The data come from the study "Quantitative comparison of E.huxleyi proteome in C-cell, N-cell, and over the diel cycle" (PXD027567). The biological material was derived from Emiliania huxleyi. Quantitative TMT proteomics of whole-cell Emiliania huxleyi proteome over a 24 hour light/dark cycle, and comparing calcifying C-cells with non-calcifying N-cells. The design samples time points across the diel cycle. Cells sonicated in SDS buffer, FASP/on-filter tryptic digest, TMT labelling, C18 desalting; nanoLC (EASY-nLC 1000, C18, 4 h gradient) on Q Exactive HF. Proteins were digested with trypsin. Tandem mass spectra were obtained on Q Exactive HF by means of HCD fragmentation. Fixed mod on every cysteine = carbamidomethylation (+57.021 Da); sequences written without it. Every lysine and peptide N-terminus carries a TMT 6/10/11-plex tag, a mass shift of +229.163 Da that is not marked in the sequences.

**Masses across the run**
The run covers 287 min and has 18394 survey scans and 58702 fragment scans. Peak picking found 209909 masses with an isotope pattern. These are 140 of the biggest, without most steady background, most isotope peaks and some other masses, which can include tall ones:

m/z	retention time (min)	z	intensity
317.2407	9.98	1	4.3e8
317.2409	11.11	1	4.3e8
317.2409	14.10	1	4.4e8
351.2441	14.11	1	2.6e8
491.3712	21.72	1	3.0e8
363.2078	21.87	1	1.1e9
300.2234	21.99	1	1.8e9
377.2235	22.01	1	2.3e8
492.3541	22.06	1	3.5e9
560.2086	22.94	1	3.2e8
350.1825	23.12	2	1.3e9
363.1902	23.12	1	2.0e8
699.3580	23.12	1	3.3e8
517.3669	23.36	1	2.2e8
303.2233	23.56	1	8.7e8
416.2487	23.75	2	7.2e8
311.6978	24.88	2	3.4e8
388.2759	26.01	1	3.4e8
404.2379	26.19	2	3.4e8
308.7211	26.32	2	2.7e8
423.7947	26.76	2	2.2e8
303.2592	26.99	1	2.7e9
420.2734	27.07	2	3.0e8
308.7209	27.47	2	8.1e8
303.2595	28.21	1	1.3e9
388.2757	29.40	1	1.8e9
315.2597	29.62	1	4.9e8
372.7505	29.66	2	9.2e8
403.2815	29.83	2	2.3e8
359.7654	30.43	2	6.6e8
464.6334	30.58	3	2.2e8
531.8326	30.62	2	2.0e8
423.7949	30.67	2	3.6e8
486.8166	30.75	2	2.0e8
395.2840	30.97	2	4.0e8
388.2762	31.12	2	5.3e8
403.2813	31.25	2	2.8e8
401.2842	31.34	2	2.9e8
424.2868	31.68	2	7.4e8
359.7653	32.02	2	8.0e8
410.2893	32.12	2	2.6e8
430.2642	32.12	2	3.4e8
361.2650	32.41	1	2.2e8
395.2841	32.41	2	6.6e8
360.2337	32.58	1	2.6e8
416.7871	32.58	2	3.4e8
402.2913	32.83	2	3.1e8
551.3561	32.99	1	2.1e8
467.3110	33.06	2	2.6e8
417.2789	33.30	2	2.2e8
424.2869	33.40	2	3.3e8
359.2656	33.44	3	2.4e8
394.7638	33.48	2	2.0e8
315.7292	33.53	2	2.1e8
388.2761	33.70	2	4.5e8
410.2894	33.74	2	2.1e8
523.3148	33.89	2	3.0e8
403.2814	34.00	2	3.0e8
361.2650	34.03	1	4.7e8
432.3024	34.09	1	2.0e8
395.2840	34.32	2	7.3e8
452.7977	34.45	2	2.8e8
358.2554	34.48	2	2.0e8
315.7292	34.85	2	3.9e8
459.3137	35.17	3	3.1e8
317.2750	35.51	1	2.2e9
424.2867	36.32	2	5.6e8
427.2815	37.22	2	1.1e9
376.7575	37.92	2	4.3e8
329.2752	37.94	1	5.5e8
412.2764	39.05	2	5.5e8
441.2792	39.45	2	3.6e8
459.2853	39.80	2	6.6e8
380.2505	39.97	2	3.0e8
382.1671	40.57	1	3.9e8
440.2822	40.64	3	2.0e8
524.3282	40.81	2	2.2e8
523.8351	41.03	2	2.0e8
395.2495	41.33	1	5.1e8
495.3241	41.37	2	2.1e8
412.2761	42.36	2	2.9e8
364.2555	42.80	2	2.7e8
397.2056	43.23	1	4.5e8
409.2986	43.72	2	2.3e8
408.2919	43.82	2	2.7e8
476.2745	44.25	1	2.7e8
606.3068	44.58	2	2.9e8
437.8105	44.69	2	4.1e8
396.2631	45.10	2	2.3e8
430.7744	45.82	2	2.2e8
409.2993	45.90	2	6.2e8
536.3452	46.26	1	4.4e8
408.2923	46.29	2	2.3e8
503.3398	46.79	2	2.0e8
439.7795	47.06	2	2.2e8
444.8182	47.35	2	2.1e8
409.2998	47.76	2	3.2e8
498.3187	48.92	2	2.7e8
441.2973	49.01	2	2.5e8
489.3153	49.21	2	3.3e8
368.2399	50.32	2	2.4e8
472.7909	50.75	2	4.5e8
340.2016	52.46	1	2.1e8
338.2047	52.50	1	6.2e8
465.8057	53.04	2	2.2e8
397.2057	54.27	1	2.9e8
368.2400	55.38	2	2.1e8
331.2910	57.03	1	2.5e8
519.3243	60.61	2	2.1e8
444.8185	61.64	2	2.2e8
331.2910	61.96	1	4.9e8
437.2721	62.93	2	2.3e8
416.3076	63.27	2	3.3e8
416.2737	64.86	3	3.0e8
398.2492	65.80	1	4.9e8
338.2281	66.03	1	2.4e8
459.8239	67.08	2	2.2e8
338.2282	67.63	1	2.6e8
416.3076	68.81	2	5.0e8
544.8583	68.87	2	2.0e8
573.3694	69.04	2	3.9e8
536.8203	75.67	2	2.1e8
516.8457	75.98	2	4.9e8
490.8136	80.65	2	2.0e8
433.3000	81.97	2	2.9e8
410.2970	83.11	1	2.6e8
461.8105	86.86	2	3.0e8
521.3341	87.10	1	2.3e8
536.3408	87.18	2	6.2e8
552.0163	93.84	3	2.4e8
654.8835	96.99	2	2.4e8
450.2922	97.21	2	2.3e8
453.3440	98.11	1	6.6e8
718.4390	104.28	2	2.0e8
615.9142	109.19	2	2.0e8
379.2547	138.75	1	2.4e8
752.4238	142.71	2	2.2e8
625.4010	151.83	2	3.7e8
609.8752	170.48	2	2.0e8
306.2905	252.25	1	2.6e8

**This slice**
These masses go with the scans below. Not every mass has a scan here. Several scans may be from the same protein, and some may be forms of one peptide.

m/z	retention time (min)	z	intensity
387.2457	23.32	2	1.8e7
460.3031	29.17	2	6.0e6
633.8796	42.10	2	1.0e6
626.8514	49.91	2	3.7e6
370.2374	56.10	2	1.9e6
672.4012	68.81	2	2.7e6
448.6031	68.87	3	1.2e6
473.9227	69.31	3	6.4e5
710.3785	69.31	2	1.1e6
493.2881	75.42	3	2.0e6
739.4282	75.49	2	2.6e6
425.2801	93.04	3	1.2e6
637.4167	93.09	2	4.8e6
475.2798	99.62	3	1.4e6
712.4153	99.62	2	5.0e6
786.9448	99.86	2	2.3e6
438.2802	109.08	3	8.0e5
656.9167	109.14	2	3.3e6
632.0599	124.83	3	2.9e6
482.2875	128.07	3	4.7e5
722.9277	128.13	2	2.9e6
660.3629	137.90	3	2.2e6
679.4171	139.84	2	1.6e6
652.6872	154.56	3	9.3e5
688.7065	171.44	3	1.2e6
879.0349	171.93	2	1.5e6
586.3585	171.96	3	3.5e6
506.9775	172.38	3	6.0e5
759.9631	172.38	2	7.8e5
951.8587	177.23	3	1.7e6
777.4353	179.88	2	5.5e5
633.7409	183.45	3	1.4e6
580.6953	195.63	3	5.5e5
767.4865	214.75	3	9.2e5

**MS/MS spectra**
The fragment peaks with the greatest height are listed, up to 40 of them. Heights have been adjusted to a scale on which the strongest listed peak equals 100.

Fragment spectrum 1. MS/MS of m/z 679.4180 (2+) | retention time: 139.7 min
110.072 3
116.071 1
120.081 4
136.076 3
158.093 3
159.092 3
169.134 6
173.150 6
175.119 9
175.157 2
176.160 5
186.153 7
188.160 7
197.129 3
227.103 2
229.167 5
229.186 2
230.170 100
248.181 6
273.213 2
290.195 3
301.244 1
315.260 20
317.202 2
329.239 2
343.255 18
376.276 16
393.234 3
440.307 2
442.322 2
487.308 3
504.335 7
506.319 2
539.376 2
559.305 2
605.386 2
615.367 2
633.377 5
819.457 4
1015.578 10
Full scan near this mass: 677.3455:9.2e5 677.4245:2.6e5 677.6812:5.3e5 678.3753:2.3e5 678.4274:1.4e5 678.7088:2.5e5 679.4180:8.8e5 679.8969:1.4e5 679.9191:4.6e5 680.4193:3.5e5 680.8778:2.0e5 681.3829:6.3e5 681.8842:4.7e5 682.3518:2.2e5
Sequences that fit:
- LPVWEQK 99%
From: RNA helicase (EMIHUDRAFT_422288, R1D932)
Annotation:
110.072 3 n/a
116.071 1 n/a
120.081 4 n/a
136.076 3 n/a
158.093 3 n/a
159.092 3 imm(W)
169.134 6 n/a
173.150 6 n/a
175.119 9 n/a
175.157 2 n/a
176.160 5 n/a
186.153 7 n/a
188.160 7 n/a
197.129 3 n/a
227.103 2 n/a
229.167 5 n/a
229.186 2 n/a
230.170 100 intact tag
248.181 6 n/a
273.213 2 n/a
290.195 3 n/a
301.244 1 n/a
315.260 20 a1
317.202 2 n/a
329.239 2 n/a
343.255 18 b1
376.276 16 y1
393.234 3 n/a
440.307 2 b2
442.322 2 n/a
487.308 3 y2-NH3
504.335 7 y2
506.319 2 n/a
539.376 2 b3
559.305 2 n/a
605.386 2 n/a
615.367 2 y3-H2O
633.377 5 y3
819.457 4 y4
1015.578 10 y6

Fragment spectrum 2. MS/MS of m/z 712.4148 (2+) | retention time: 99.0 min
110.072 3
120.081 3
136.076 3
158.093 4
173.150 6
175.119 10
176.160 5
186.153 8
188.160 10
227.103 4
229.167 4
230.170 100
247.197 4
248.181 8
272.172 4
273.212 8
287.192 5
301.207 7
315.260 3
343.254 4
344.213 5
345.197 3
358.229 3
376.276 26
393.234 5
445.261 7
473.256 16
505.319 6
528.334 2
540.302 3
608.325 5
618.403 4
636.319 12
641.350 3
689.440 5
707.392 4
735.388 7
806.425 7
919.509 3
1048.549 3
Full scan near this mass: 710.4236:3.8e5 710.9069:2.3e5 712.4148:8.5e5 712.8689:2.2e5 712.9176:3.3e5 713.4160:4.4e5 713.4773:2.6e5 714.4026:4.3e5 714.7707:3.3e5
Sequences that fit:
- GGEYVALEK 99%
From: Long chain acyl-CoA synthetase (EMIHUDRAFT_353558, R1CXA2)
Annotation:
110.072 3 n/a
120.081 3 n/a
136.076 3 imm(Y)
158.093 4 n/a
173.150 6 n/a
175.119 10 n/a
176.160 5 n/a
186.153 8 n/a
188.160 10 n/a
227.103 4 n/a
229.167 4 n/a
230.170 100 intact tag
247.197 4 n/a
248.181 8 n/a
272.172 4 n/a
273.212 8 n/a
287.192 5 b1
301.207 7 n/a
315.260 3 n/a
343.254 4 n/a
344.213 5 b2
345.197 3 n/a
358.229 3 n/a
376.276 26 y1
393.234 5 n/a
445.261 7 a3
473.256 16 b3
505.319 6 y2
528.334 2 n/a
540.302 3 n/a
608.325 5 a4
618.403 4 y3
636.319 12 b4
641.350 3 n/a
689.440 5 y4
707.392 4 a5
735.388 7 b5
806.425 7 b6
919.509 3 b7
1048.549 3 b8

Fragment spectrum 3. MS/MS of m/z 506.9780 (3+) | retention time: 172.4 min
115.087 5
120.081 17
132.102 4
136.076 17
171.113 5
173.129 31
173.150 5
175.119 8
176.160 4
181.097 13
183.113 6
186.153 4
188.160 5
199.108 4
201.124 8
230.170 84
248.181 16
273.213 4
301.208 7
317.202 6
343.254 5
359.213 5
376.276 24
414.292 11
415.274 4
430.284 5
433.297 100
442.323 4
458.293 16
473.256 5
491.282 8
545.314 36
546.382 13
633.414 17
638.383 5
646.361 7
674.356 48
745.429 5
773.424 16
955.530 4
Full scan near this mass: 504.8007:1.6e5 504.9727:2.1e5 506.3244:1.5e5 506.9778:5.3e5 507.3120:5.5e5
Sequences that fit:
- SLDEVISIGK 99%
From: Long chain acyl-CoA synthetase (EMIHUDRAFT_353558, R1CXA2)
Annotation:
115.087 5 n/a
120.081 17 n/a
132.102 4 n/a
136.076 17 n/a
171.113 5 int IG
173.129 31 int IS-CO
173.150 5 n/a
175.119 8 n/a
176.160 4 n/a
181.097 13 n/a
183.113 6 int IS-H2O
186.153 4 n/a
188.160 5 n/a
199.108 4 n/a
201.124 8 int IS
230.170 84 intact tag
248.181 16 n/a
273.213 4 n/a
301.208 7 n/a
317.202 6 b1
343.254 5 n/a
359.213 5 n/a
376.276 24 y1
414.292 11 n/a
415.274 4 n/a
430.284 5 b2
433.297 100 y2
442.323 4 n/a
458.293 16 n/a
473.256 5 n/a
491.282 8 n/a
545.314 36 b3
546.382 13 y3
633.414 17 y4
638.383 5 n/a
646.361 7 a4
674.356 48 b4
745.429 5 a5
773.424 16 b5
955.530 4 b7-H2O

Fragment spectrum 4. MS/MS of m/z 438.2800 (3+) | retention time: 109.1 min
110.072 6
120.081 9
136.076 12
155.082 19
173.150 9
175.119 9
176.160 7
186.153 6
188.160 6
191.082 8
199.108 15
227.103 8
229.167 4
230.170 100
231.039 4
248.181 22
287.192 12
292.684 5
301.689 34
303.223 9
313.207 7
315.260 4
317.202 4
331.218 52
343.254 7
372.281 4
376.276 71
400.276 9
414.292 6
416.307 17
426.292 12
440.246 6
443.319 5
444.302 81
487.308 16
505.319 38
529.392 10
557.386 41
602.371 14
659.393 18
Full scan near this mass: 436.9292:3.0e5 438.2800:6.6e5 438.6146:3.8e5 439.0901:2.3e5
Sequences that fit:
- TLLPGPEK 99%
From: Long chain acyl-CoA synthetase (EMIHUDRAFT_353558, R1CXA2)
Annotation:
110.072 6 n/a
120.081 9 n/a
136.076 12 n/a
155.082 19 int PG
173.150 9 n/a
175.119 9 n/a
176.160 7 n/a
186.153 6 n/a
188.160 6 n/a
191.082 8 n/a
199.108 15 int PE-CO
227.103 8 int PE
229.167 4 n/a
230.170 100 intact tag
231.039 4 n/a
248.181 22 n/a
287.192 12 n/a
292.684 5 y3-H2O++
301.689 34 y3++
303.223 9 a1
313.207 7 n/a
315.260 4 n/a
317.202 4 n/a
331.218 52 b1
343.254 7 n/a
372.281 4 n/a
376.276 71 y1
400.276 9 n/a
414.292 6 n/a
416.307 17 a2
426.292 12 b2-H2O
440.246 6 n/a
443.319 5 n/a
444.302 81 b2
487.308 16 y2-H2O
505.319 38 y2
529.392 10 a3
557.386 41 b3
602.371 14 y3
659.393 18 y4

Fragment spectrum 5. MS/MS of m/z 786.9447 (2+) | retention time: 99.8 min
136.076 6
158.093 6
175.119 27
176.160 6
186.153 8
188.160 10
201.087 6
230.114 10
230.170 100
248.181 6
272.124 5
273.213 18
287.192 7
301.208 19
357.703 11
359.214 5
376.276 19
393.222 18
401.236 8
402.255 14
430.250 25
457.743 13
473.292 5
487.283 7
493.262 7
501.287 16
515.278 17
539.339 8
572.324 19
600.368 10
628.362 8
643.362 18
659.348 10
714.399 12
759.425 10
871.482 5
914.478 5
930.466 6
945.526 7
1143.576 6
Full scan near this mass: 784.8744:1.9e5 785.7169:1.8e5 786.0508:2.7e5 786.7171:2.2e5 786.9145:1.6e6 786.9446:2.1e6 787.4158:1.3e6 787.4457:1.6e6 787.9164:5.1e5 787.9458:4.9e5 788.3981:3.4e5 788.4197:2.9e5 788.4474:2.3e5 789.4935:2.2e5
Sequences that fit:
- GNNLSVGYYK 99%
From: Long chain acyl-CoA synthetase (EMIHUDRAFT_353558, R1CXA2)
Annotation:
136.076 6 imm(Y)
158.093 6 n/a
175.119 27 n/a
176.160 6 n/a
186.153 8 n/a
188.160 10 n/a
201.087 6 n/a
230.114 10 n/a
230.170 100 intact tag
248.181 6 n/a
272.124 5 n/a
273.213 18 n/a
287.192 7 b1
301.208 19 n/a
357.703 11 n/a
359.214 5 n/a
376.276 19 y1
393.222 18 n/a
401.236 8 b2
402.255 14 n/a
430.250 25 n/a
457.743 13 n/a
473.292 5 n/a
487.283 7 a3
493.262 7 n/a
501.287 16 n/a
515.278 17 b3
539.339 8 y2
572.324 19 n/a
600.368 10 a4
628.362 8 b4
643.362 18 n/a
659.348 10 n/a
714.399 12 n/a
759.425 10 y4
871.482 5 b7
914.478 5 n/a
930.466 6 n/a
945.526 7 y6
1143.576 6 n/a

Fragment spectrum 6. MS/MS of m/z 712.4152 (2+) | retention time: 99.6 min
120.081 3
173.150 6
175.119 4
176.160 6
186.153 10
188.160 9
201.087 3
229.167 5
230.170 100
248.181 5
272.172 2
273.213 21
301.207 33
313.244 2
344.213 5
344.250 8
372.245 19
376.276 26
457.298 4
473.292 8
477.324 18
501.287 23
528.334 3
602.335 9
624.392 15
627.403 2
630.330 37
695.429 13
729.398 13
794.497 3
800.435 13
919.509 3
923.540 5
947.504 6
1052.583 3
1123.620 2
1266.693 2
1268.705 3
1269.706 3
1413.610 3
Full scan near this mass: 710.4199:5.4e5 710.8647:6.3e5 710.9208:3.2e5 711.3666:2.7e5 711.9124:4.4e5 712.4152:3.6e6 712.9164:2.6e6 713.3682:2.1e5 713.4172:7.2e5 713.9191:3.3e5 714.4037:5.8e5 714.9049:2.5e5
Same precursor as scan 2. Shared peaks include that scan's b2, b7 and y1.
Sequences that fit:
- GGEYVALEK 70%
From: Long chain acyl-CoA synthetase (EMIHUDRAFT_353558, R1CXA2), if the peptide is right
Annotation:
120.081 3 n/a
173.150 6 n/a
175.119 4 n/a
176.160 6 n/a
186.153 10 n/a
188.160 9 n/a
201.087 3 n/a
229.167 5 n/a
230.170 100 intact tag
248.181 5 n/a
272.172 2 n/a
273.213 21 n/a
301.207 33 n/a
313.244 2 n/a
344.213 5 b2
344.250 8 n/a
372.245 19 n/a
376.276 26 y1
457.298 4 n/a
473.292 8 n/a
477.324 18 n/a
501.287 23 n/a
528.334 3 n/a
602.335 9 n/a
624.392 15 n/a
627.403 2 n/a
630.330 37 n/a
695.429 13 n/a
729.398 13 n/a
794.497 3 n/a
800.435 13 n/a
919.509 3 b7
923.540 5 n/a
947.504 6 n/a
1052.583 3 n/a
1123.620 2 n/a
1266.693 2 n/a
1268.705 3 n/a
1269.706 3 n/a
1413.610 3 n/a

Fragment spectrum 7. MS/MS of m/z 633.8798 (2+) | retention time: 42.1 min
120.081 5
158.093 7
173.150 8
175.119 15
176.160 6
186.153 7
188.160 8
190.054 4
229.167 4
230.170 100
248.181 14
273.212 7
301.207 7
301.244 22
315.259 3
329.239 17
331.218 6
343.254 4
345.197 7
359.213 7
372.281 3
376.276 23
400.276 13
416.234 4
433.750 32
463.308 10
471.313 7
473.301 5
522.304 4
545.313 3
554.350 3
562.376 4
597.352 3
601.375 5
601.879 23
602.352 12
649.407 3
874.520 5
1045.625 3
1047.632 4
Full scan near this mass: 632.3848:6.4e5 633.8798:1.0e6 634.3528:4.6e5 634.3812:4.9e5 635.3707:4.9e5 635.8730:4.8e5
Sequences that fit:
- VAAM[Oxidation]SVSK 95%
From: RNA helicase (EMIHUDRAFT_422288, R1D932)
Annotation:
120.081 5 n/a
158.093 7 n/a
173.150 8 n/a
175.119 15 n/a
176.160 6 n/a
186.153 7 n/a
188.160 8 n/a
190.054 4 n/a
229.167 4 n/a
230.170 100 intact tag
248.181 14 n/a
273.212 7 n/a
301.207 7 n/a
301.244 22 a1
315.259 3 n/a
329.239 17 b1
331.218 6 n/a
343.254 4 n/a
345.197 7 n/a
359.213 7 n/a
372.281 3 a2
376.276 23 y1
400.276 13 b2
416.234 4 n/a
433.750 32 n/a
463.308 10 y2
471.313 7 b3
473.301 5 n/a
522.304 4 n/a
545.313 3 n/a
554.350 3 b4-CH4SO
562.376 4 y3
597.352 3 n/a
601.375 5 n/a
601.879 23 prec-CH4SO++
602.352 12 n/a
649.407 3 y4
874.520 5 y7-CH4SO
1045.625 3 n/a
1047.632 4 n/a

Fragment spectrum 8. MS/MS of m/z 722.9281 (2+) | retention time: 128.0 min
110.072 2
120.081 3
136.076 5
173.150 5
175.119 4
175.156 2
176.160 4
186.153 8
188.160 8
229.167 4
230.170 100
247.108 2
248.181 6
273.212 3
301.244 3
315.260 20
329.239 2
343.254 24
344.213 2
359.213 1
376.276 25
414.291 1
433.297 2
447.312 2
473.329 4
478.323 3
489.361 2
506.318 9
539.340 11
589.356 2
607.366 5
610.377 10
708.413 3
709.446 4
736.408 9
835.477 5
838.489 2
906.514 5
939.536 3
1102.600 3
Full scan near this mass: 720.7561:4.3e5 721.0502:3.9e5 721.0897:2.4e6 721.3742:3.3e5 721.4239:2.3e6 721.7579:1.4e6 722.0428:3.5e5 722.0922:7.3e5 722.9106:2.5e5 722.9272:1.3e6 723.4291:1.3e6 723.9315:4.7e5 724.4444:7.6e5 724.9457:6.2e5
Sequences that fit:
- LYTEVAYK 99%
From: RNA helicase (EMIHUDRAFT_422288, R1D932)
Annotation:
110.072 2 n/a
120.081 3 n/a
136.076 5 imm(Y)
173.150 5 n/a
175.119 4 n/a
175.156 2 n/a
176.160 4 n/a
186.153 8 n/a
188.160 8 n/a
229.167 4 n/a
230.170 100 intact tag
247.108 2 n/a
248.181 6 n/a
273.212 3 n/a
301.244 3 n/a
315.260 20 a1
329.239 2 n/a
343.254 24 b1
344.213 2 n/a
359.213 1 n/a
376.276 25 y1
414.291 1 n/a
433.297 2 n/a
447.312 2 n/a
473.329 4 n/a
478.323 3 a2
489.361 2 n/a
506.318 9 b2
539.340 11 y2
589.356 2 b3-H2O
607.366 5 b3
610.377 10 y3
708.413 3 a4
709.446 4 y4
736.408 9 b4
835.477 5 b5
838.489 2 y5
906.514 5 b6
939.536 3 y6
1102.600 3 y7

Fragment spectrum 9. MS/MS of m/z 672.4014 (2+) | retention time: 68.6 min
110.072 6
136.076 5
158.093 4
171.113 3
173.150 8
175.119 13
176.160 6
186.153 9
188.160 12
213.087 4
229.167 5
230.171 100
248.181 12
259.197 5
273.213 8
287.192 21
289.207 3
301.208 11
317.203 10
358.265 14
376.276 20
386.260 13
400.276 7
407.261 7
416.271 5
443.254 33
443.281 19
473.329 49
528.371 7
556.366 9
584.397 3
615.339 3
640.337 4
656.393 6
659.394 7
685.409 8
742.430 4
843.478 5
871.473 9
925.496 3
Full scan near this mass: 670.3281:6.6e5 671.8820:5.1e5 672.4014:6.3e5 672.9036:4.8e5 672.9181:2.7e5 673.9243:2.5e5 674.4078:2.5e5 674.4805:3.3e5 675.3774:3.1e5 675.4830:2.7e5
Sequences that fit:
- GVGIEGEPK 99%
From: Long chain acyl-CoA synthetase (EMIHUDRAFT_353558, R1CXA2)
Annotation:
110.072 6 n/a
136.076 5 n/a
158.093 4 n/a
171.113 3 n/a
173.150 8 n/a
175.119 13 n/a
176.160 6 n/a
186.153 9 n/a
188.160 12 n/a
213.087 4 n/a
229.167 5 n/a
230.171 100 intact tag
248.181 12 n/a
259.197 5 a1
273.213 8 n/a
287.192 21 b1
289.207 3 n/a
301.208 11 n/a
317.203 10 n/a
358.265 14 a2
376.276 20 y1
386.260 13 b2
400.276 7 n/a
407.261 7 n/a
416.271 5 n/a
443.254 33 n/a
443.281 19 b3
473.329 49 y2
528.371 7 a4
556.366 9 b4
584.397 3 n/a
615.339 3 n/a
640.337 4 n/a
656.393 6 n/a
659.394 7 y4
685.409 8 b5
742.430 4 b6
843.478 5 a7
871.473 9 b7
925.496 3 n/a

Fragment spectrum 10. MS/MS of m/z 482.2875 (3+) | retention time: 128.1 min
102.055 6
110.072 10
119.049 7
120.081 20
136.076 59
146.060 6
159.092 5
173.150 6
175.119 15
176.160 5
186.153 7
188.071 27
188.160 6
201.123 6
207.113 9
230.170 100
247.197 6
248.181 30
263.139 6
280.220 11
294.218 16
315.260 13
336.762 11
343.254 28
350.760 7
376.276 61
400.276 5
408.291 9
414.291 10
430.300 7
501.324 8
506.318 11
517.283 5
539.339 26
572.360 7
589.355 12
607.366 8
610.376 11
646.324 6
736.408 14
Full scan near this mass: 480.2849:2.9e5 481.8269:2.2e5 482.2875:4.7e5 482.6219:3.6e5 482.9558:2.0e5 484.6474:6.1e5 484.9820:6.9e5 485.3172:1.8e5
Same neutral mass as scan 8, in a different charge state and at about the same time. Shared peaks include that scan's b1, b2, b3, b4, y1, y2 and y3.
Sequences that fit:
- LYTEVAYK 99%
From: RNA helicase (EMIHUDRAFT_422288, R1D932)
Annotation:
102.055 6 imm(E)
110.072 10 n/a
119.049 7 n/a
120.081 20 n/a
136.076 59 imm(Y)
146.060 6 n/a
159.092 5 n/a
173.150 6 n/a
175.119 15 n/a
176.160 5 n/a
186.153 7 n/a
188.071 27 n/a
188.160 6 n/a
201.123 6 n/a
207.113 9 n/a
230.170 100 intact tag
247.197 6 n/a
248.181 30 n/a
263.139 6 n/a
280.220 11 n/a
294.218 16 n/a
315.260 13 a1
336.762 11 n/a
343.254 28 b1
350.760 7 n/a
376.276 61 y1
400.276 5 n/a
408.291 9 n/a
414.291 10 n/a
430.300 7 n/a
501.324 8 n/a
506.318 11 b2
517.283 5 n/a
539.339 26 y2
572.360 7 n/a
589.355 12 b3-H2O
607.366 8 b3
610.376 11 y3
646.324 6 n/a
736.408 14 b4

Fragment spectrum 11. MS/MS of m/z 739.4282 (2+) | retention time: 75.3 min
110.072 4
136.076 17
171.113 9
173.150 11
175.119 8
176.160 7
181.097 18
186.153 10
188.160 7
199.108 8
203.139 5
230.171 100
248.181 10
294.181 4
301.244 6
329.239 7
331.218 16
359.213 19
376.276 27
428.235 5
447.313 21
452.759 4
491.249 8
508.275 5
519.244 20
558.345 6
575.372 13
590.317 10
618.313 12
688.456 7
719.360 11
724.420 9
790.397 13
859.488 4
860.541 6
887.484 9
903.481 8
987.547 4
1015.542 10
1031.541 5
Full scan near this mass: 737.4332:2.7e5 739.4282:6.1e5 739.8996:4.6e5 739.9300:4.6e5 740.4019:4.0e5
Sequences that fit:
- ECVTAIQAK 99%
From: Acyl carrier protein (EHUX00137_LOCUS41691, A0A7S3TPI1)
Annotation:
110.072 4 n/a
136.076 17 n/a
171.113 9 n/a
173.150 11 n/a
175.119 8 n/a
176.160 7 n/a
181.097 18 n/a
186.153 10 n/a
188.160 7 n/a
199.108 8 n/a
203.139 5 n/a
230.171 100 intact tag
248.181 10 n/a
294.181 4 n/a
301.244 6 n/a
329.239 7 n/a
331.218 16 a1
359.213 19 b1
376.276 27 y1
428.235 5 n/a
447.313 21 y2
452.759 4 n/a
491.249 8 a2
508.275 5 n/a
519.244 20 b2
558.345 6 y3-NH3
575.372 13 y3
590.317 10 a3
618.313 12 b3
688.456 7 y4
719.360 11 b4
724.420 9 n/a
790.397 13 b5
859.488 4 n/a
860.541 6 y6
887.484 9 n/a
903.481 8 b6
987.547 4 n/a
1015.542 10 n/a
1031.541 5 b7

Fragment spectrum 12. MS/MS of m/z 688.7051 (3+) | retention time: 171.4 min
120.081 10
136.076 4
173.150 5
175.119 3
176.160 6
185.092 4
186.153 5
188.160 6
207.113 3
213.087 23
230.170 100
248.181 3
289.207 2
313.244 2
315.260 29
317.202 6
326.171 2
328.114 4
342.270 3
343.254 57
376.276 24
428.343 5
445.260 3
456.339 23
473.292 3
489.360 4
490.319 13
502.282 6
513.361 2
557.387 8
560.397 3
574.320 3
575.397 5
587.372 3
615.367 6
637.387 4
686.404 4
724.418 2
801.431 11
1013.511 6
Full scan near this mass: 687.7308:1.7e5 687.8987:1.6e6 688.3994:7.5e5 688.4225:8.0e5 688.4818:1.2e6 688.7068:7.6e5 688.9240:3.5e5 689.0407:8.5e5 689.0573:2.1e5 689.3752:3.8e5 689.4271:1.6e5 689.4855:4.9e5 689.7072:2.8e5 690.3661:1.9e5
Sequences that fit:
- SQGLADPDIVDSFNK 99%
From: STI1/HOP DP domain-containing protein (EHUX00137_LOCUS48139, A0A7S3U2Q8)
Annotation:
120.081 10 imm(F)
136.076 4 n/a
173.150 5 n/a
175.119 3 n/a
176.160 6 n/a
185.092 4 n/a
186.153 5 n/a
188.160 6 n/a
207.113 3 n/a
213.087 23 n/a
230.170 100 intact tag
248.181 3 n/a
289.207 2 a1
313.244 2 n/a
315.260 29 n/a
317.202 6 b1
326.171 2 int PDI
328.114 4 int DPD
342.270 3 n/a
343.254 57 n/a
376.276 24 y1
428.343 5 n/a
445.260 3 b2
456.339 23 n/a
473.292 3 y2-NH3
489.360 4 n/a
490.319 13 y2
502.282 6 b3
513.361 2 n/a
557.387 8 n/a
560.397 3 n/a
574.320 3 n/a
575.397 5 n/a
587.372 3 a4
615.367 6 b4
637.387 4 y3
686.404 4 b5
724.418 2 y4
801.431 11 b6
1013.511 6 b8

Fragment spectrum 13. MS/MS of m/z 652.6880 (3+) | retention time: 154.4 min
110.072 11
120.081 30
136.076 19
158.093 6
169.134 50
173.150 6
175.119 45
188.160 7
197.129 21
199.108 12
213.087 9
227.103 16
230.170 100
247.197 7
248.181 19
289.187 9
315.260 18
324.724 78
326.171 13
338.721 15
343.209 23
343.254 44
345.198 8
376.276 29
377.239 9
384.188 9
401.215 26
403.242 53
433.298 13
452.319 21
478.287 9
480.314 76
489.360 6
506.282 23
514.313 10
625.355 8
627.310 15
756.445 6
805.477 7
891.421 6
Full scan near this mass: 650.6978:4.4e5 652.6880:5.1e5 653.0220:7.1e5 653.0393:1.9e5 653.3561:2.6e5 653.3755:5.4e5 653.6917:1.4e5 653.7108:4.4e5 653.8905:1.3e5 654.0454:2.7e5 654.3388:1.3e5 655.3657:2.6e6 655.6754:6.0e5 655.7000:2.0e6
Sequences that fit:
- LHPVEIFYTPEPER 99%
From: RNA helicase (EMIHUDRAFT_422288, R1D932)
Annotation:
110.072 11 imm(H)
120.081 30 imm(F)
136.076 19 imm(Y)
158.093 6 y1-NH3
169.134 50 int PV-CO
173.150 6 n/a
175.119 45 y1
188.160 7 n/a
197.129 21 int PV
199.108 12 int TP
213.087 9 n/a
227.103 16 int PE
230.170 100 intact tag
247.197 7 n/a
248.181 19 n/a
289.187 9 b3++
315.260 18 a1
324.724 78 n/a
326.171 13 int PVE
338.721 15 b4++
343.209 23 n/a
343.254 44 b1
345.198 8 n/a
376.276 29 n/a
377.239 9 n/a
384.188 9 y3-NH3
401.215 26 y3
403.242 53 b5++
433.298 13 n/a
452.319 21 a2
478.287 9 n/a
480.314 76 b2
489.360 6 n/a
506.282 23 n/a
514.313 10 n/a
625.355 8 n/a
627.310 15 y5
756.445 6 n/a
805.477 7 b5
891.421 6 y7

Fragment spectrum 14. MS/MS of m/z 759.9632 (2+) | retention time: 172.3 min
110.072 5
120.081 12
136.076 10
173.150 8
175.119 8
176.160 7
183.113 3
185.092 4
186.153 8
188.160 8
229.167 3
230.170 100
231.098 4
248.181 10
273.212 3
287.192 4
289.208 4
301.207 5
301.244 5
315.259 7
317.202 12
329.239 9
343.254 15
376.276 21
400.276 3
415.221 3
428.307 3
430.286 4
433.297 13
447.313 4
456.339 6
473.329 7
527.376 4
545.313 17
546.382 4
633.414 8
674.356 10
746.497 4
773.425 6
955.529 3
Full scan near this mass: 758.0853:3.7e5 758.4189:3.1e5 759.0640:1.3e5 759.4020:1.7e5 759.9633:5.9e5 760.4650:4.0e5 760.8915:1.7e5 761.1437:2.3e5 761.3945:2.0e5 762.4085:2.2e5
The same neutral mass as scan 3, at another charge and at about the same time. The peaks in common include scan 3's b2, b3, b4, b5, y1, y2, y3 and y4.
Sequences that fit:
- SLDEVISIGK 99%
From: Long chain acyl-CoA synthetase (EMIHUDRAFT_353558, R1CXA2)
Annotation:
110.072 5 n/a
120.081 12 n/a
136.076 10 n/a
173.150 8 n/a
175.119 8 n/a
176.160 7 n/a
183.113 3 n/a
185.092 4 n/a
186.153 8 n/a
188.160 8 n/a
229.167 3 n/a
230.170 100 intact tag
231.098 4 n/a
248.181 10 n/a
273.212 3 n/a
287.192 4 n/a
289.208 4 a1
301.207 5 n/a
301.244 5 n/a
315.259 7 n/a
317.202 12 b1
329.239 9 n/a
343.254 15 n/a
376.276 21 y1
400.276 3 n/a
415.221 3 n/a
428.307 3 n/a
430.286 4 b2
433.297 13 y2
447.313 4 n/a
456.339 6 n/a
473.329 7 n/a
527.376 4 n/a
545.313 17 b3
546.382 4 y3
633.414 8 y4
674.356 10 b4
746.497 4 y5
773.425 6 b5
955.529 3 b7-H2O

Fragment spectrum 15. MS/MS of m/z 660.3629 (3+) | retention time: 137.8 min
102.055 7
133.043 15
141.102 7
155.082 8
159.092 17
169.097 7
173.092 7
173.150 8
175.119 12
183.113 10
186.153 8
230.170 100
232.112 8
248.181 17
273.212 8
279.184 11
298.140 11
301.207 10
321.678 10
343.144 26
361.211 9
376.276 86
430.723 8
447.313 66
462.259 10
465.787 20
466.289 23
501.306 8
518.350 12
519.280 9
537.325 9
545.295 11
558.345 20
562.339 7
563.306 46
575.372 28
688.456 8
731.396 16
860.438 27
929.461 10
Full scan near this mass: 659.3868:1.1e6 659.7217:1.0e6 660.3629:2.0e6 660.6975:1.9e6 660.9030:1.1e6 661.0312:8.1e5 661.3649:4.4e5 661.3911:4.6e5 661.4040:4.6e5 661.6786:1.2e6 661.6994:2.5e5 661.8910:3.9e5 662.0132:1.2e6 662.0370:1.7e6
Relative to scan 11, this peptide measures about 501.23 Da heavier. Shared peaks include that scan's y1, y2, y3 and y4. Moved by the same mass: scan 11's b1 to 860.438 (b6 here).
Sequences that fit:
- MTTPAECVTAIQAK 99%
From: Acyl carrier protein (EHUX00137_LOCUS41691, A0A7S3TPI1)
Annotation:
102.055 7 imm(E)
133.043 15 imm(C(cam))
141.102 7 int PA-CO
155.082 8 int TA-H2O
159.092 17 n/a
169.097 7 int PA
173.092 7 int TA
173.150 8 n/a
175.119 12 n/a
183.113 10 n/a
186.153 8 n/a
230.170 100 intact tag
232.112 8 n/a
248.181 17 n/a
273.212 8 n/a
279.184 11 n/a
298.140 11 int PAE
301.207 10 n/a
321.678 10 n/a
343.144 26 n/a
361.211 9 b1
376.276 86 y1
430.723 8 n/a
447.313 66 y2
462.259 10 b2
465.787 20 n/a
466.289 23 n/a
501.306 8 n/a
518.350 12 n/a
519.280 9 n/a
537.325 9 n/a
545.295 11 b3-H2O
558.345 20 y3-NH3
562.339 7 n/a
563.306 46 b3
575.372 28 y3
688.456 8 y4
731.396 16 b5
860.438 27 b6
929.461 10 n/a

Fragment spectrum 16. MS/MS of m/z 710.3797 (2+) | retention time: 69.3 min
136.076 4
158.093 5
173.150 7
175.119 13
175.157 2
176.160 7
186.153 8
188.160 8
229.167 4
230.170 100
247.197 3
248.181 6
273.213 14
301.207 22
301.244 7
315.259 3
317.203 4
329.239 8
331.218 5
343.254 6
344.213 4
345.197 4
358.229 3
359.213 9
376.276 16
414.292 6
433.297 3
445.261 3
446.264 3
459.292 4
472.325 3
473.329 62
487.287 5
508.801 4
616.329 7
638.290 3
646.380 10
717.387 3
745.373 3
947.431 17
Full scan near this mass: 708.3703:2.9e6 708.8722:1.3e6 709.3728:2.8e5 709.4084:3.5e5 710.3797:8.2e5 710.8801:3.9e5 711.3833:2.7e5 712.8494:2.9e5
Sequences that fit:
- AWEESDPK 85%
From: HORMA domain-containing protein (EHUX00137_LOCUS23769, A0A7S3SN54)
Annotation:
136.076 4 n/a
158.093 5 n/a
173.150 7 n/a
175.119 13 n/a
175.157 2 n/a
176.160 7 n/a
186.153 8 n/a
188.160 8 n/a
229.167 4 n/a
230.170 100 intact tag
247.197 3 n/a
248.181 6 n/a
273.213 14 a1
301.207 22 b1
301.244 7 n/a
315.259 3 n/a
317.203 4 n/a
329.239 8 n/a
331.218 5 n/a
343.254 6 n/a
344.213 4 n/a
345.197 4 n/a
358.229 3 n/a
359.213 9 n/a
376.276 16 y1
414.292 6 n/a
433.297 3 n/a
445.261 3 n/a
446.264 3 n/a
459.292 4 a2
472.325 3 n/a
473.329 62 y2
487.287 5 b2
508.801 4 n/a
616.329 7 b3
638.290 3 n/a
646.380 10 n/a
717.387 3 n/a
745.373 3 b4
947.431 17 b6

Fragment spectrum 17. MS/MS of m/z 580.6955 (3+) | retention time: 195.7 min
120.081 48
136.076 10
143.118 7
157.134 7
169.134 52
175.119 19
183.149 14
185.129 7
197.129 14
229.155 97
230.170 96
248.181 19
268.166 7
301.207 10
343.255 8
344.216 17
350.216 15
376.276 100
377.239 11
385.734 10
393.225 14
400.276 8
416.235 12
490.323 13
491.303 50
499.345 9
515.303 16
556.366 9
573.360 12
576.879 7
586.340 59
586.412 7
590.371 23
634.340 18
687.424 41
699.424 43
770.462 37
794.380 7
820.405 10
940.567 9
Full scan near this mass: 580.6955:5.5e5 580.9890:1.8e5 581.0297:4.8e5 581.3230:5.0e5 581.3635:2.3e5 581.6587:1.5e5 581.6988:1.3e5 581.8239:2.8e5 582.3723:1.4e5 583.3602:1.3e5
Sequences that fit:
- GEVALALGLPVDK 99%
From: Isomerase (EMIHUDRAFT_46465, R1D1B3)
Annotation:
120.081 48 n/a
136.076 10 n/a
143.118 7 n/a
157.134 7 int AL-CO
169.134 52 int PV-CO
175.119 19 n/a
183.149 14 n/a
185.129 7 int AL
197.129 14 int PV
229.155 97 n/a
230.170 96 intact tag
248.181 19 n/a
268.166 7 int GLP
301.207 10 n/a
343.255 8 n/a
344.216 17 y4++
350.216 15 n/a
376.276 100 y1
377.239 11 n/a
385.734 10 n/a
393.225 14 n/a
400.276 8 n/a
416.235 12 b2
490.323 13 n/a
491.303 50 y2
499.345 9 n/a
515.303 16 b3
556.366 9 n/a
573.360 12 n/a
576.879 7 n/a
586.340 59 b4
586.412 7 n/a
590.371 23 y3
634.340 18 n/a
687.424 41 y4
699.424 43 b5
770.462 37 b6
794.380 7 n/a
820.405 10 n/a
940.567 9 b8

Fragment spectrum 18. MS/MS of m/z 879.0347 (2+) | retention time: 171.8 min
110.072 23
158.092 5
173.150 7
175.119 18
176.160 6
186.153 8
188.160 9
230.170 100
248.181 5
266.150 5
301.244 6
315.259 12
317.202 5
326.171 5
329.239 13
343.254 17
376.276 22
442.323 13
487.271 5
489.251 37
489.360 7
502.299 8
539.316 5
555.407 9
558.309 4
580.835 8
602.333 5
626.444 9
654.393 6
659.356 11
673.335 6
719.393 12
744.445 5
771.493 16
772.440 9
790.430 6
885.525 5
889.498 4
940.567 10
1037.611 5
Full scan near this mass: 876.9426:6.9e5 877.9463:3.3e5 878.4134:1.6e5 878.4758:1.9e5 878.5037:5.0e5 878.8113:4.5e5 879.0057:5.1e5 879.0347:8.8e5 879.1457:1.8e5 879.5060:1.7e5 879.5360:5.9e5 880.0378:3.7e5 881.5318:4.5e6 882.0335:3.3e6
Sequences that fit:
- SGDIGLLTPGGALK 99%
From: Long chain acyl-CoA synthetase (EMIHUDRAFT_353558, R1CXA2)
Annotation:
110.072 23 n/a
158.092 5 n/a
173.150 7 n/a
175.119 18 n/a
176.160 6 n/a
186.153 8 n/a
188.160 9 n/a
230.170 100 intact tag
248.181 5 n/a
266.150 5 n/a
301.244 6 n/a
315.259 12 n/a
317.202 5 b1
326.171 5 n/a
329.239 13 n/a
343.254 17 n/a
376.276 22 y1
442.323 13 n/a
487.271 5 n/a
489.251 37 b3
489.360 7 y2
502.299 8 n/a
539.316 5 n/a
555.407 9 n/a
558.309 4 n/a
580.835 8 n/a
602.333 5 b4
626.444 9 n/a
654.393 6 n/a
659.356 11 b5
673.335 6 n/a
719.393 12 n/a
744.445 5 a6
771.493 16 y6
772.440 9 b6
790.430 6 n/a
885.525 5 b7
889.498 4 n/a
940.567 10 n/a
1037.611 5 n/a

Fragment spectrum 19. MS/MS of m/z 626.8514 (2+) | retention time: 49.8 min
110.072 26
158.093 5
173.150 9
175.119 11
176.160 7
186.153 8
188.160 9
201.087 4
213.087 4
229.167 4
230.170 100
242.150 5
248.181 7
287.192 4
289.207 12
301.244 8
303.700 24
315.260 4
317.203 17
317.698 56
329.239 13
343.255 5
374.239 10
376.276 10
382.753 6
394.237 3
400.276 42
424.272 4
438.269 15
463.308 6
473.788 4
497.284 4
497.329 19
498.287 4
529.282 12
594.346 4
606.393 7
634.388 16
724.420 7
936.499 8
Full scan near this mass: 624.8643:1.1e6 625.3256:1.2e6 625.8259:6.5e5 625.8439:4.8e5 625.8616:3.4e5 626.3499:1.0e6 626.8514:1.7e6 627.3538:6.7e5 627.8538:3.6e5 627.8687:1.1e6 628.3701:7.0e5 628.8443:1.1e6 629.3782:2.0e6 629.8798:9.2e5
Sequences that fit:
- SPDFNSK 55%
From: RNA helicase (EMIHUDRAFT_422288, R1D932), if the peptide is right
Annotation:
110.072 26 n/a
158.093 5 n/a
173.150 9 n/a
175.119 11 n/a
176.160 7 n/a
186.153 8 n/a
188.160 9 n/a
201.087 4 n/a
213.087 4 n/a
229.167 4 n/a
230.170 100 intact tag
242.150 5 n/a
248.181 7 n/a
287.192 4 n/a
289.207 12 a1
301.244 8 n/a
303.700 24 n/a
315.260 4 n/a
317.203 17 b1
317.698 56 n/a
329.239 13 n/a
343.255 5 n/a
374.239 10 n/a
376.276 10 y1
382.753 6 n/a
394.237 3 n/a
400.276 42 n/a
424.272 4 n/a
438.269 15 n/a
463.308 6 y2
473.788 4 n/a
497.284 4 n/a
497.329 19 n/a
498.287 4 n/a
529.282 12 b3
594.346 4 n/a
606.393 7 n/a
634.388 16 n/a
724.420 7 y4
936.499 8 y6

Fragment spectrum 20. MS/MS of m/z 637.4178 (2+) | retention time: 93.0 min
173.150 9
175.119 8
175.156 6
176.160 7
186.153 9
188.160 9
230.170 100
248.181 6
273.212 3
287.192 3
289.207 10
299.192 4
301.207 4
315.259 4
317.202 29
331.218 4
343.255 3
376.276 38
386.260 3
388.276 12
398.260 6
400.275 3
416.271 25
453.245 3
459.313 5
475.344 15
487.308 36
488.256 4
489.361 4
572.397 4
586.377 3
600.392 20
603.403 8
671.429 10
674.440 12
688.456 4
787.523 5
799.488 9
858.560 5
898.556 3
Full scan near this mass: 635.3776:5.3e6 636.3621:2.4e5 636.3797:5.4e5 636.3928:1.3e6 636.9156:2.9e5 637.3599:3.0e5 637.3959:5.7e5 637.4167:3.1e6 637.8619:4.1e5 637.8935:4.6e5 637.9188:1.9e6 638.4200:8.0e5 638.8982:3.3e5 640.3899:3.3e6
Sequences that fit:
- SVALAQVK 99%
From: Long chain acyl-CoA synthetase (EMIHUDRAFT_353558, R1CXA2)
Annotation:
173.150 9 n/a
175.119 8 n/a
175.156 6 n/a
176.160 7 n/a
186.153 9 n/a
188.160 9 n/a
230.170 100 intact tag
248.181 6 n/a
273.212 3 n/a
287.192 3 n/a
289.207 10 a1
299.192 4 n/a
301.207 4 n/a
315.259 4 n/a
317.202 29 b1
331.218 4 n/a
343.255 3 n/a
376.276 38 y1
386.260 3 n/a
388.276 12 a2
398.260 6 b2-H2O
400.275 3 n/a
416.271 25 b2
453.245 3 n/a
459.313 5 a3
475.344 15 y2
487.308 36 b3
488.256 4 n/a
489.361 4 n/a
572.397 4 a4
586.377 3 y3-NH3
600.392 20 b4
603.403 8 y3
671.429 10 b5
674.440 12 y4
688.456 4 n/a
787.523 5 y5
799.488 9 b6
858.560 5 y6
898.556 3 b7

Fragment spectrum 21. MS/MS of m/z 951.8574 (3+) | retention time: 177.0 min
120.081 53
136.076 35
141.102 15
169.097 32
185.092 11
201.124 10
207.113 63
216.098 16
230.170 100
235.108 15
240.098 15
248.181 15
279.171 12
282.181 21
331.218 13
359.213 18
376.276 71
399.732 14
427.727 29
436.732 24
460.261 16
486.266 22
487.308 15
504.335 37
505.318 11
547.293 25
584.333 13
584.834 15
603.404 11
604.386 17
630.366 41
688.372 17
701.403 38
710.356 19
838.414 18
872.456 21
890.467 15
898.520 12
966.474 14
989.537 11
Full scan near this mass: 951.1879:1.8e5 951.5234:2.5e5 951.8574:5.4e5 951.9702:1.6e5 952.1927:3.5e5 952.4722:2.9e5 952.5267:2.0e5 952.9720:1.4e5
Sequences that fit:
- TALDAPLAQGYGLTETTGGTTVQK with an M+2 precursor 90%
From: a variant or close relative of Long chain acyl-CoA synthetase (EMIHUDRAFT_353558, R1CXA2)
Annotation:
120.081 53 n/a
136.076 35 imm(Y)
141.102 15 n/a
169.097 32 n/a
185.092 11 n/a
201.124 10 n/a
207.113 63 n/a
216.098 16 int TGG
230.170 100 intact tag
235.108 15 n/a
240.098 15 n/a
248.181 15 n/a
279.171 12 n/a
282.181 21 int APL
331.218 13 b1
359.213 18 n/a
376.276 71 y1
399.732 14 n/a
427.727 29 n/a
436.732 24 n/a
460.261 16 n/a
486.266 22 n/a
487.308 15 y2-NH3
504.335 37 y2
505.318 11 n/a
547.293 25 n/a
584.333 13 n/a
584.834 15 n/a
603.404 11 y3
604.386 17 n/a
630.366 41 b4
688.372 17 n/a
701.403 38 b5
710.356 19 n/a
838.414 18 n/a
872.456 21 n/a
890.467 15 n/a
898.520 12 n/a
966.474 14 n/a
989.537 11 n/a

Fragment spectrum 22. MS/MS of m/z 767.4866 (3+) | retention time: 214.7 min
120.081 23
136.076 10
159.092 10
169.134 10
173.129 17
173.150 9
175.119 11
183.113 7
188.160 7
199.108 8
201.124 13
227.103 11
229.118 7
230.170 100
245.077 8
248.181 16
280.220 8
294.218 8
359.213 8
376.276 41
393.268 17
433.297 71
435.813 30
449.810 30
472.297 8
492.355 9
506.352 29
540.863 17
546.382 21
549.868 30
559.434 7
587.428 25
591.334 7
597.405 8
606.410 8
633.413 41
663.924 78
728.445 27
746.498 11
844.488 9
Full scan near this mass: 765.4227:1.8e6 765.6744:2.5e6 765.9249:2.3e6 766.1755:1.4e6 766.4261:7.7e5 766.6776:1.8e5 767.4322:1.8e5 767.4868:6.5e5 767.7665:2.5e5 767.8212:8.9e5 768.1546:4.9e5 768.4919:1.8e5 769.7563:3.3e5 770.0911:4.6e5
Compared with scan 3, this peptide measures about 781.53 Da heavier. The peaks in common include scan 3's y1, y2, y3 and y4.
Sequences that fit:
- KPTLLSLDEVISIGK 99%
From: Long chain acyl-CoA synthetase (EMIHUDRAFT_353558, R1CXA2)
Annotation:
120.081 23 n/a
136.076 10 n/a
159.092 10 n/a
169.134 10 n/a
173.129 17 int LS-CO
173.150 9 n/a
175.119 11 n/a
183.113 7 int LS-H2O
188.160 7 n/a
199.108 8 int PT
201.124 13 int LS
227.103 11 n/a
229.118 7 int LD
230.170 100 intact tag
245.077 8 int DE
248.181 16 n/a
280.220 8 n/a
294.218 8 b1++
359.213 8 n/a
376.276 41 y1
393.268 17 b3++
433.297 71 y2
435.813 30 n/a
449.810 30 b4++
472.297 8 n/a
492.355 9 n/a
506.352 29 b5++
540.863 17 b6-H2O++
546.382 21 y3
549.868 30 b6++
559.434 7 a1
587.428 25 b1
591.334 7 n/a
597.405 8 b7-H2O++
606.410 8 b7++
633.413 41 y4
663.924 78 b8++
728.445 27 b9++
746.498 11 y5
844.488 9 n/a

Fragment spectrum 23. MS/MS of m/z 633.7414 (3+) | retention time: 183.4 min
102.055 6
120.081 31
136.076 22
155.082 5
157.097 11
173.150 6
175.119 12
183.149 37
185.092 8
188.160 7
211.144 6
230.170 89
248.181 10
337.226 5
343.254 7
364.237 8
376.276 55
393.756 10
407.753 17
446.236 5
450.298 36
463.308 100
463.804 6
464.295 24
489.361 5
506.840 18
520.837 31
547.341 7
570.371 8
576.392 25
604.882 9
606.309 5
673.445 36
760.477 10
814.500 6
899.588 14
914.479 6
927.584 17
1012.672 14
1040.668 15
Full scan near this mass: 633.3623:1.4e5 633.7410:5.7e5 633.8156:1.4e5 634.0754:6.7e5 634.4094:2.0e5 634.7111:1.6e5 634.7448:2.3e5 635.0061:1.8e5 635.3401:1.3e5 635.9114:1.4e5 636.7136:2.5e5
Sequences that fit:
- IRVESLLVSPISK 99%
From: RNA helicase (EMIHUDRAFT_422288, R1D932)
Annotation:
102.055 6 imm(E)
120.081 31 n/a
136.076 22 n/a
155.082 5 n/a
157.097 11 int SP-CO
173.150 6 n/a
175.119 12 n/a
183.149 37 int PI-CO
185.092 8 int SP
188.160 7 n/a
211.144 6 int PI
230.170 89 intact tag
248.181 10 n/a
337.226 5 y4++
343.254 7 b1
364.237 8 b4++
376.276 55 y1
393.756 10 n/a
407.753 17 b5++
446.236 5 n/a
450.298 36 n/a
463.308 100 y2
463.804 6 n/a
464.295 24 b6++
489.361 5 n/a
506.840 18 n/a
520.837 31 b7++
547.341 7 n/a
570.371 8 b8++
576.392 25 y3
604.882 9 b9-H2O++
606.309 5 n/a
673.445 36 y4
760.477 10 y5
814.500 6 b5
899.588 14 a6
914.479 6 n/a
927.584 17 b6
1012.672 14 a7
1040.668 15 b7

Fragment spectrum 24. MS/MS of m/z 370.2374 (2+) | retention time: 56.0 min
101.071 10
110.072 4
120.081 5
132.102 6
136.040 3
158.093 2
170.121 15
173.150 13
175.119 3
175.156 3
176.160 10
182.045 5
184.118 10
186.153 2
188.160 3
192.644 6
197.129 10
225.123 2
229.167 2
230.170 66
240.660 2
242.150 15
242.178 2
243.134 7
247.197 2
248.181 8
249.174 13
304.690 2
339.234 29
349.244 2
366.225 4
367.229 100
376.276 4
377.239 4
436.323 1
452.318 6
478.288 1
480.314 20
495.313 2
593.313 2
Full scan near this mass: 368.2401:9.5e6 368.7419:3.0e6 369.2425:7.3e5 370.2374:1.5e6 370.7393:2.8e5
Sequences that fit: none found

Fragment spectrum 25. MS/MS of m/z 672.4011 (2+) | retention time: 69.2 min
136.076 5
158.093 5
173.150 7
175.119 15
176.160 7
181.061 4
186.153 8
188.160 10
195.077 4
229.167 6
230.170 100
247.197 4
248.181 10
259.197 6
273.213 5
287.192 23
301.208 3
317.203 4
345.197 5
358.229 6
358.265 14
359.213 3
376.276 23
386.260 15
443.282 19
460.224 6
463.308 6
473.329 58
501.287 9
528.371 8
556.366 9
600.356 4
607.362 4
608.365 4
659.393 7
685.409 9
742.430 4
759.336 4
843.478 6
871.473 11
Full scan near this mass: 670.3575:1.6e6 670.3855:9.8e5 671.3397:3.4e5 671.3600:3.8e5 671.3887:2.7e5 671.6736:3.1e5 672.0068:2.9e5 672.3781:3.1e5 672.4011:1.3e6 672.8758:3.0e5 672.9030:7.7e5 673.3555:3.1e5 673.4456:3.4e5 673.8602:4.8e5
Same precursor as scan 9. Recurring here: scan 9's b3, b4, b5, b6, b7, y1, y2 and y4.
Sequences that fit:
- GVGIEGEPK 99%
From: Long chain acyl-CoA synthetase (EMIHUDRAFT_353558, R1CXA2)
Annotation:
136.076 5 n/a
158.093 5 n/a
173.150 7 n/a
175.119 15 n/a
176.160 7 n/a
181.061 4 n/a
186.153 8 n/a
188.160 10 n/a
195.077 4 n/a
229.167 6 n/a
230.170 100 intact tag
247.197 4 n/a
248.181 10 n/a
259.197 6 a1
273.213 5 n/a
287.192 23 b1
301.208 3 n/a
317.203 4 n/a
345.197 5 n/a
358.229 6 n/a
358.265 14 a2
359.213 3 n/a
376.276 23 y1
386.260 15 b2
443.282 19 b3
460.224 6 n/a
463.308 6 n/a
473.329 58 y2
501.287 9 n/a
528.371 8 a4
556.366 9 b4
600.356 4 n/a
607.362 4 n/a
608.365 4 n/a
659.393 7 y4
685.409 9 b5
742.430 4 b6
759.336 4 n/a
843.478 6 a7
871.473 11 b7

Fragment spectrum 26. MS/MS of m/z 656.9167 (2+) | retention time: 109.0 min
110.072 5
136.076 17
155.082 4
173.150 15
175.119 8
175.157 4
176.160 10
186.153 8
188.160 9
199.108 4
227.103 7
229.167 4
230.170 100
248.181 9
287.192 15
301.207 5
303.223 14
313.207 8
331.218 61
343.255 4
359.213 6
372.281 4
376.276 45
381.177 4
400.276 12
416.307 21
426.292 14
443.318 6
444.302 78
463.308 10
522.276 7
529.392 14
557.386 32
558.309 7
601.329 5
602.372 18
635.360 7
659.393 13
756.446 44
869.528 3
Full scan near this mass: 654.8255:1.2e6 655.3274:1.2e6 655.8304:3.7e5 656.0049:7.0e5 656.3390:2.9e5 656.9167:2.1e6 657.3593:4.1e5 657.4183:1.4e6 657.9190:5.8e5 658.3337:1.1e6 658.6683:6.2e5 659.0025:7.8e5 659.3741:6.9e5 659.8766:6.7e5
Same neutral mass as scan 4, at another charge and at about the same time. Shared peaks include scan 4's b1, b2, b3, y1, y3 and y4.
Sequences that fit:
- TLLPGPEK 99%
From: Long chain acyl-CoA synthetase (EMIHUDRAFT_353558, R1CXA2)
Annotation:
110.072 5 n/a
136.076 17 n/a
155.082 4 int PG
173.150 15 n/a
175.119 8 n/a
175.157 4 n/a
176.160 10 n/a
186.153 8 n/a
188.160 9 n/a
199.108 4 int PE-CO
227.103 7 int PE
229.167 4 n/a
230.170 100 intact tag
248.181 9 n/a
287.192 15 n/a
301.207 5 n/a
303.223 14 a1
313.207 8 n/a
331.218 61 b1
343.255 4 n/a
359.213 6 n/a
372.281 4 n/a
376.276 45 y1
381.177 4 int PGPE
400.276 12 n/a
416.307 21 a2
426.292 14 b2-H2O
443.318 6 n/a
444.302 78 b2
463.308 10 n/a
522.276 7 n/a
529.392 14 a3
557.386 32 b3
558.309 7 n/a
601.329 5 n/a
602.372 18 y3
635.360 7 n/a
659.393 13 y4
756.446 44 y5
869.528 3 y6

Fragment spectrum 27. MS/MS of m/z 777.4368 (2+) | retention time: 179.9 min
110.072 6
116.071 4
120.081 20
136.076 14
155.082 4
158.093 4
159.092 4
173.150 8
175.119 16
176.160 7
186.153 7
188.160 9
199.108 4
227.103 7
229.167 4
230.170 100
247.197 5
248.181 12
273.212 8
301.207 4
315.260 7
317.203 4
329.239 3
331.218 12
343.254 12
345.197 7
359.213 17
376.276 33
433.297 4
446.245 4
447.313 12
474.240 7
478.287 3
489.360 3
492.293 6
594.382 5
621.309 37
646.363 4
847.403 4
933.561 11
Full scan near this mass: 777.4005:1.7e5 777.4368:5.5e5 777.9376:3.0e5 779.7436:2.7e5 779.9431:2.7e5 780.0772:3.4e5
Sequences that fit:
- EFDPELFAK 98%
From: Glutamate synthase domain-containing protein (EHUX00137_LOCUS1808, A0A7S3RGH8)
Annotation:
110.072 6 n/a
116.071 4 n/a
120.081 20 imm(F)
136.076 14 n/a
155.082 4 n/a
158.093 4 n/a
159.092 4 n/a
173.150 8 n/a
175.119 16 n/a
176.160 7 n/a
186.153 7 n/a
188.160 9 n/a
199.108 4 n/a
227.103 7 n/a
229.167 4 n/a
230.170 100 intact tag
247.197 5 n/a
248.181 12 n/a
273.212 8 n/a
301.207 4 n/a
315.260 7 n/a
317.203 4 n/a
329.239 3 n/a
331.218 12 a1
343.254 12 n/a
345.197 7 n/a
359.213 17 b1
376.276 33 y1
433.297 4 n/a
446.245 4 n/a
447.313 12 y2
474.240 7 n/a
478.287 3 a2
489.360 3 n/a
492.293 6 n/a
594.382 5 y3
621.309 37 b3
646.363 4 n/a
847.403 4 b5
933.561 11 y6

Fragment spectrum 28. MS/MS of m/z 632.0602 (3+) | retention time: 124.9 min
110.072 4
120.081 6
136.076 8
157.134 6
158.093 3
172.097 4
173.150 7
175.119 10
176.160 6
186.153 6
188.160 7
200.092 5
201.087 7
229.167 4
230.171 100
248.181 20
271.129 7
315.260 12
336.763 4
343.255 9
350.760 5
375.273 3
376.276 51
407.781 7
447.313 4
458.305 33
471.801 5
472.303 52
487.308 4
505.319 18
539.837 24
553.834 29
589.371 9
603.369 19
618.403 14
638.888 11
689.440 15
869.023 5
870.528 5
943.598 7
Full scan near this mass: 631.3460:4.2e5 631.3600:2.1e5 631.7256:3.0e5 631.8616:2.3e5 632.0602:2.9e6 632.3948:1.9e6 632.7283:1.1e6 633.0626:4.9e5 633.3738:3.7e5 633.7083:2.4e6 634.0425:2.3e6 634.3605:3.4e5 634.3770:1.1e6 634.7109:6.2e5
Against scan 2, the neutral mass is about 470.34 Da heavier. Recurring here: that scan's y1, y2, y3 and y4. Moved by the same mass: that scan's b3 to 943.598 (b5 here).
Sequences that fit:
- LKGGEYVALEK 99%
From: Long chain acyl-CoA synthetase (EMIHUDRAFT_353558, R1CXA2)
Annotation:
110.072 4 n/a
120.081 6 n/a
136.076 8 imm(Y)
157.134 6 n/a
158.093 3 n/a
172.097 4 n/a
173.150 7 n/a
175.119 10 n/a
176.160 6 n/a
186.153 6 n/a
188.160 7 n/a
200.092 5 n/a
201.087 7 n/a
229.167 4 n/a
230.171 100 intact tag
248.181 20 n/a
271.129 7 n/a
315.260 12 a1
336.763 4 n/a
343.255 9 b1
350.760 5 b2++
375.273 3 n/a
376.276 51 y1
407.781 7 b4++
447.313 4 n/a
458.305 33 n/a
471.801 5 n/a
472.303 52 b5++
487.308 4 y2-H2O
505.319 18 y2
539.837 24 n/a
553.834 29 b6++
589.371 9 n/a
603.369 19 b7++
618.403 14 y3
638.888 11 b8++
689.440 15 y4
869.023 5 n/a
870.528 5 n/a
943.598 7 b5

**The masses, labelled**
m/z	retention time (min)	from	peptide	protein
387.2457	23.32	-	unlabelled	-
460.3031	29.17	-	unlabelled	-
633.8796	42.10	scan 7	VAAM[Oxidation]SVSK	RNA helicase (R1D932)
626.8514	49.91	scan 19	SPDFNSK (uncertain)	RNA helicase (R1D932), if the peptide is right
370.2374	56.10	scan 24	unlabelled	-
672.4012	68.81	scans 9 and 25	GVGIEGEPK	Long chain acyl-CoA synthetase (R1CXA2)
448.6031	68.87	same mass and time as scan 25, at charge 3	GVGIEGEPK	Long chain acyl-CoA synthetase (R1CXA2)
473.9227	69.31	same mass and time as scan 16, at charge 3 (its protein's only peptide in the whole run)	AWEESDPK	HORMA domain-containing protein (A0A7S3SN54) (rests on one peptide)
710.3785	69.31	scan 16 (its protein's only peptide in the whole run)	AWEESDPK	HORMA domain-containing protein (A0A7S3SN54) (rests on one peptide)
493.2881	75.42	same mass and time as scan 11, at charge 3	ECVTAIQAK	Acyl carrier protein (A0A7S3TPI1)
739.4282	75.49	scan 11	ECVTAIQAK	Acyl carrier protein (A0A7S3TPI1)
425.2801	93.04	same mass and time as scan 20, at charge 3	SVALAQVK	Long chain acyl-CoA synthetase (R1CXA2)
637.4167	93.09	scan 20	SVALAQVK	Long chain acyl-CoA synthetase (R1CXA2)
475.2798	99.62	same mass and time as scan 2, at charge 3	GGEYVALEK	Long chain acyl-CoA synthetase (R1CXA2)
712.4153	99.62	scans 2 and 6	GGEYVALEK	Long chain acyl-CoA synthetase (R1CXA2)
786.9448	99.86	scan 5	GNNLSVGYYK	Long chain acyl-CoA synthetase (R1CXA2)
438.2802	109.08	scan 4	TLLPGPEK	Long chain acyl-CoA synthetase (R1CXA2)
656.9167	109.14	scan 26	TLLPGPEK	Long chain acyl-CoA synthetase (R1CXA2)
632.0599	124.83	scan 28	LKGGEYVALEK	Long chain acyl-CoA synthetase (R1CXA2)
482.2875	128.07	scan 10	LYTEVAYK	RNA helicase (R1D932)
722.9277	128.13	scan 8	LYTEVAYK	RNA helicase (R1D932)
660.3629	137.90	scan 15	MTTPAECVTAIQAK	Acyl carrier protein (A0A7S3TPI1)
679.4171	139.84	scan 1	LPVWEQK	RNA helicase (R1D932)
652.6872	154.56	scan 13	LHPVEIFYTPEPER	RNA helicase (R1D932)
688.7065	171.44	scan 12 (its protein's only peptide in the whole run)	SQGLADPDIVDSFNK	STI1/HOP DP domain-containing protein (A0A7S3U2Q8) (rests on one peptide)
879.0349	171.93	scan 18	SGDIGLLTPGGALK	Long chain acyl-CoA synthetase (R1CXA2)
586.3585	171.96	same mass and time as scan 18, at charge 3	SGDIGLLTPGGALK	Long chain acyl-CoA synthetase (R1CXA2)
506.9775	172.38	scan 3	SLDEVISIGK	Long chain acyl-CoA synthetase (R1CXA2)
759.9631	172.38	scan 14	SLDEVISIGK	Long chain acyl-CoA synthetase (R1CXA2)
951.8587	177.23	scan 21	TALDAPLAQGYGLTETTGGTTVQK with an M+2 precursor	a variant or close relative of Long chain acyl-CoA synthetase (R1CXA2)
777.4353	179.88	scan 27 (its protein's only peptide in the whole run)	EFDPELFAK	Glutamate synthase domain-containing protein (A0A7S3RGH8) (rests on one peptide)
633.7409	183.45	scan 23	IRVESLLVSPISK	RNA helicase (R1D932)
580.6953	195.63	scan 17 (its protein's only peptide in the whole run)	GEVALALGLPVDK	Isomerase (R1D1B3) (rests on one peptide)
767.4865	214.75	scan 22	KPTLLSLDEVISIGK	Long chain acyl-CoA synthetase (R1CXA2)

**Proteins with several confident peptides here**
- Scans 1, 7, 8, 10, 13 and 23: 5 peptides of RNA helicase (EMIHUDRAFT_422288, R1D932). These scans cover residues 50-56, 107-114, 253-266, 396-408 and 429-436 of its 718 residues. Scan 19 may belong here too.
- Scans 2, 3, 4, 5, 9, 14, 18, 20, 21, 22, 25, 26 and 28: 10 peptides of Long chain acyl-CoA synthetase (EMIHUDRAFT_353558, R1CXA2) or of its close relatives. Scan 6 may belong here too.
- Scans 11 and 15: 2 peptides of Acyl carrier protein (EHUX00137_LOCUS41691, A0A7S3TPI1). These scans cover residues 166-179 of its 180 residues.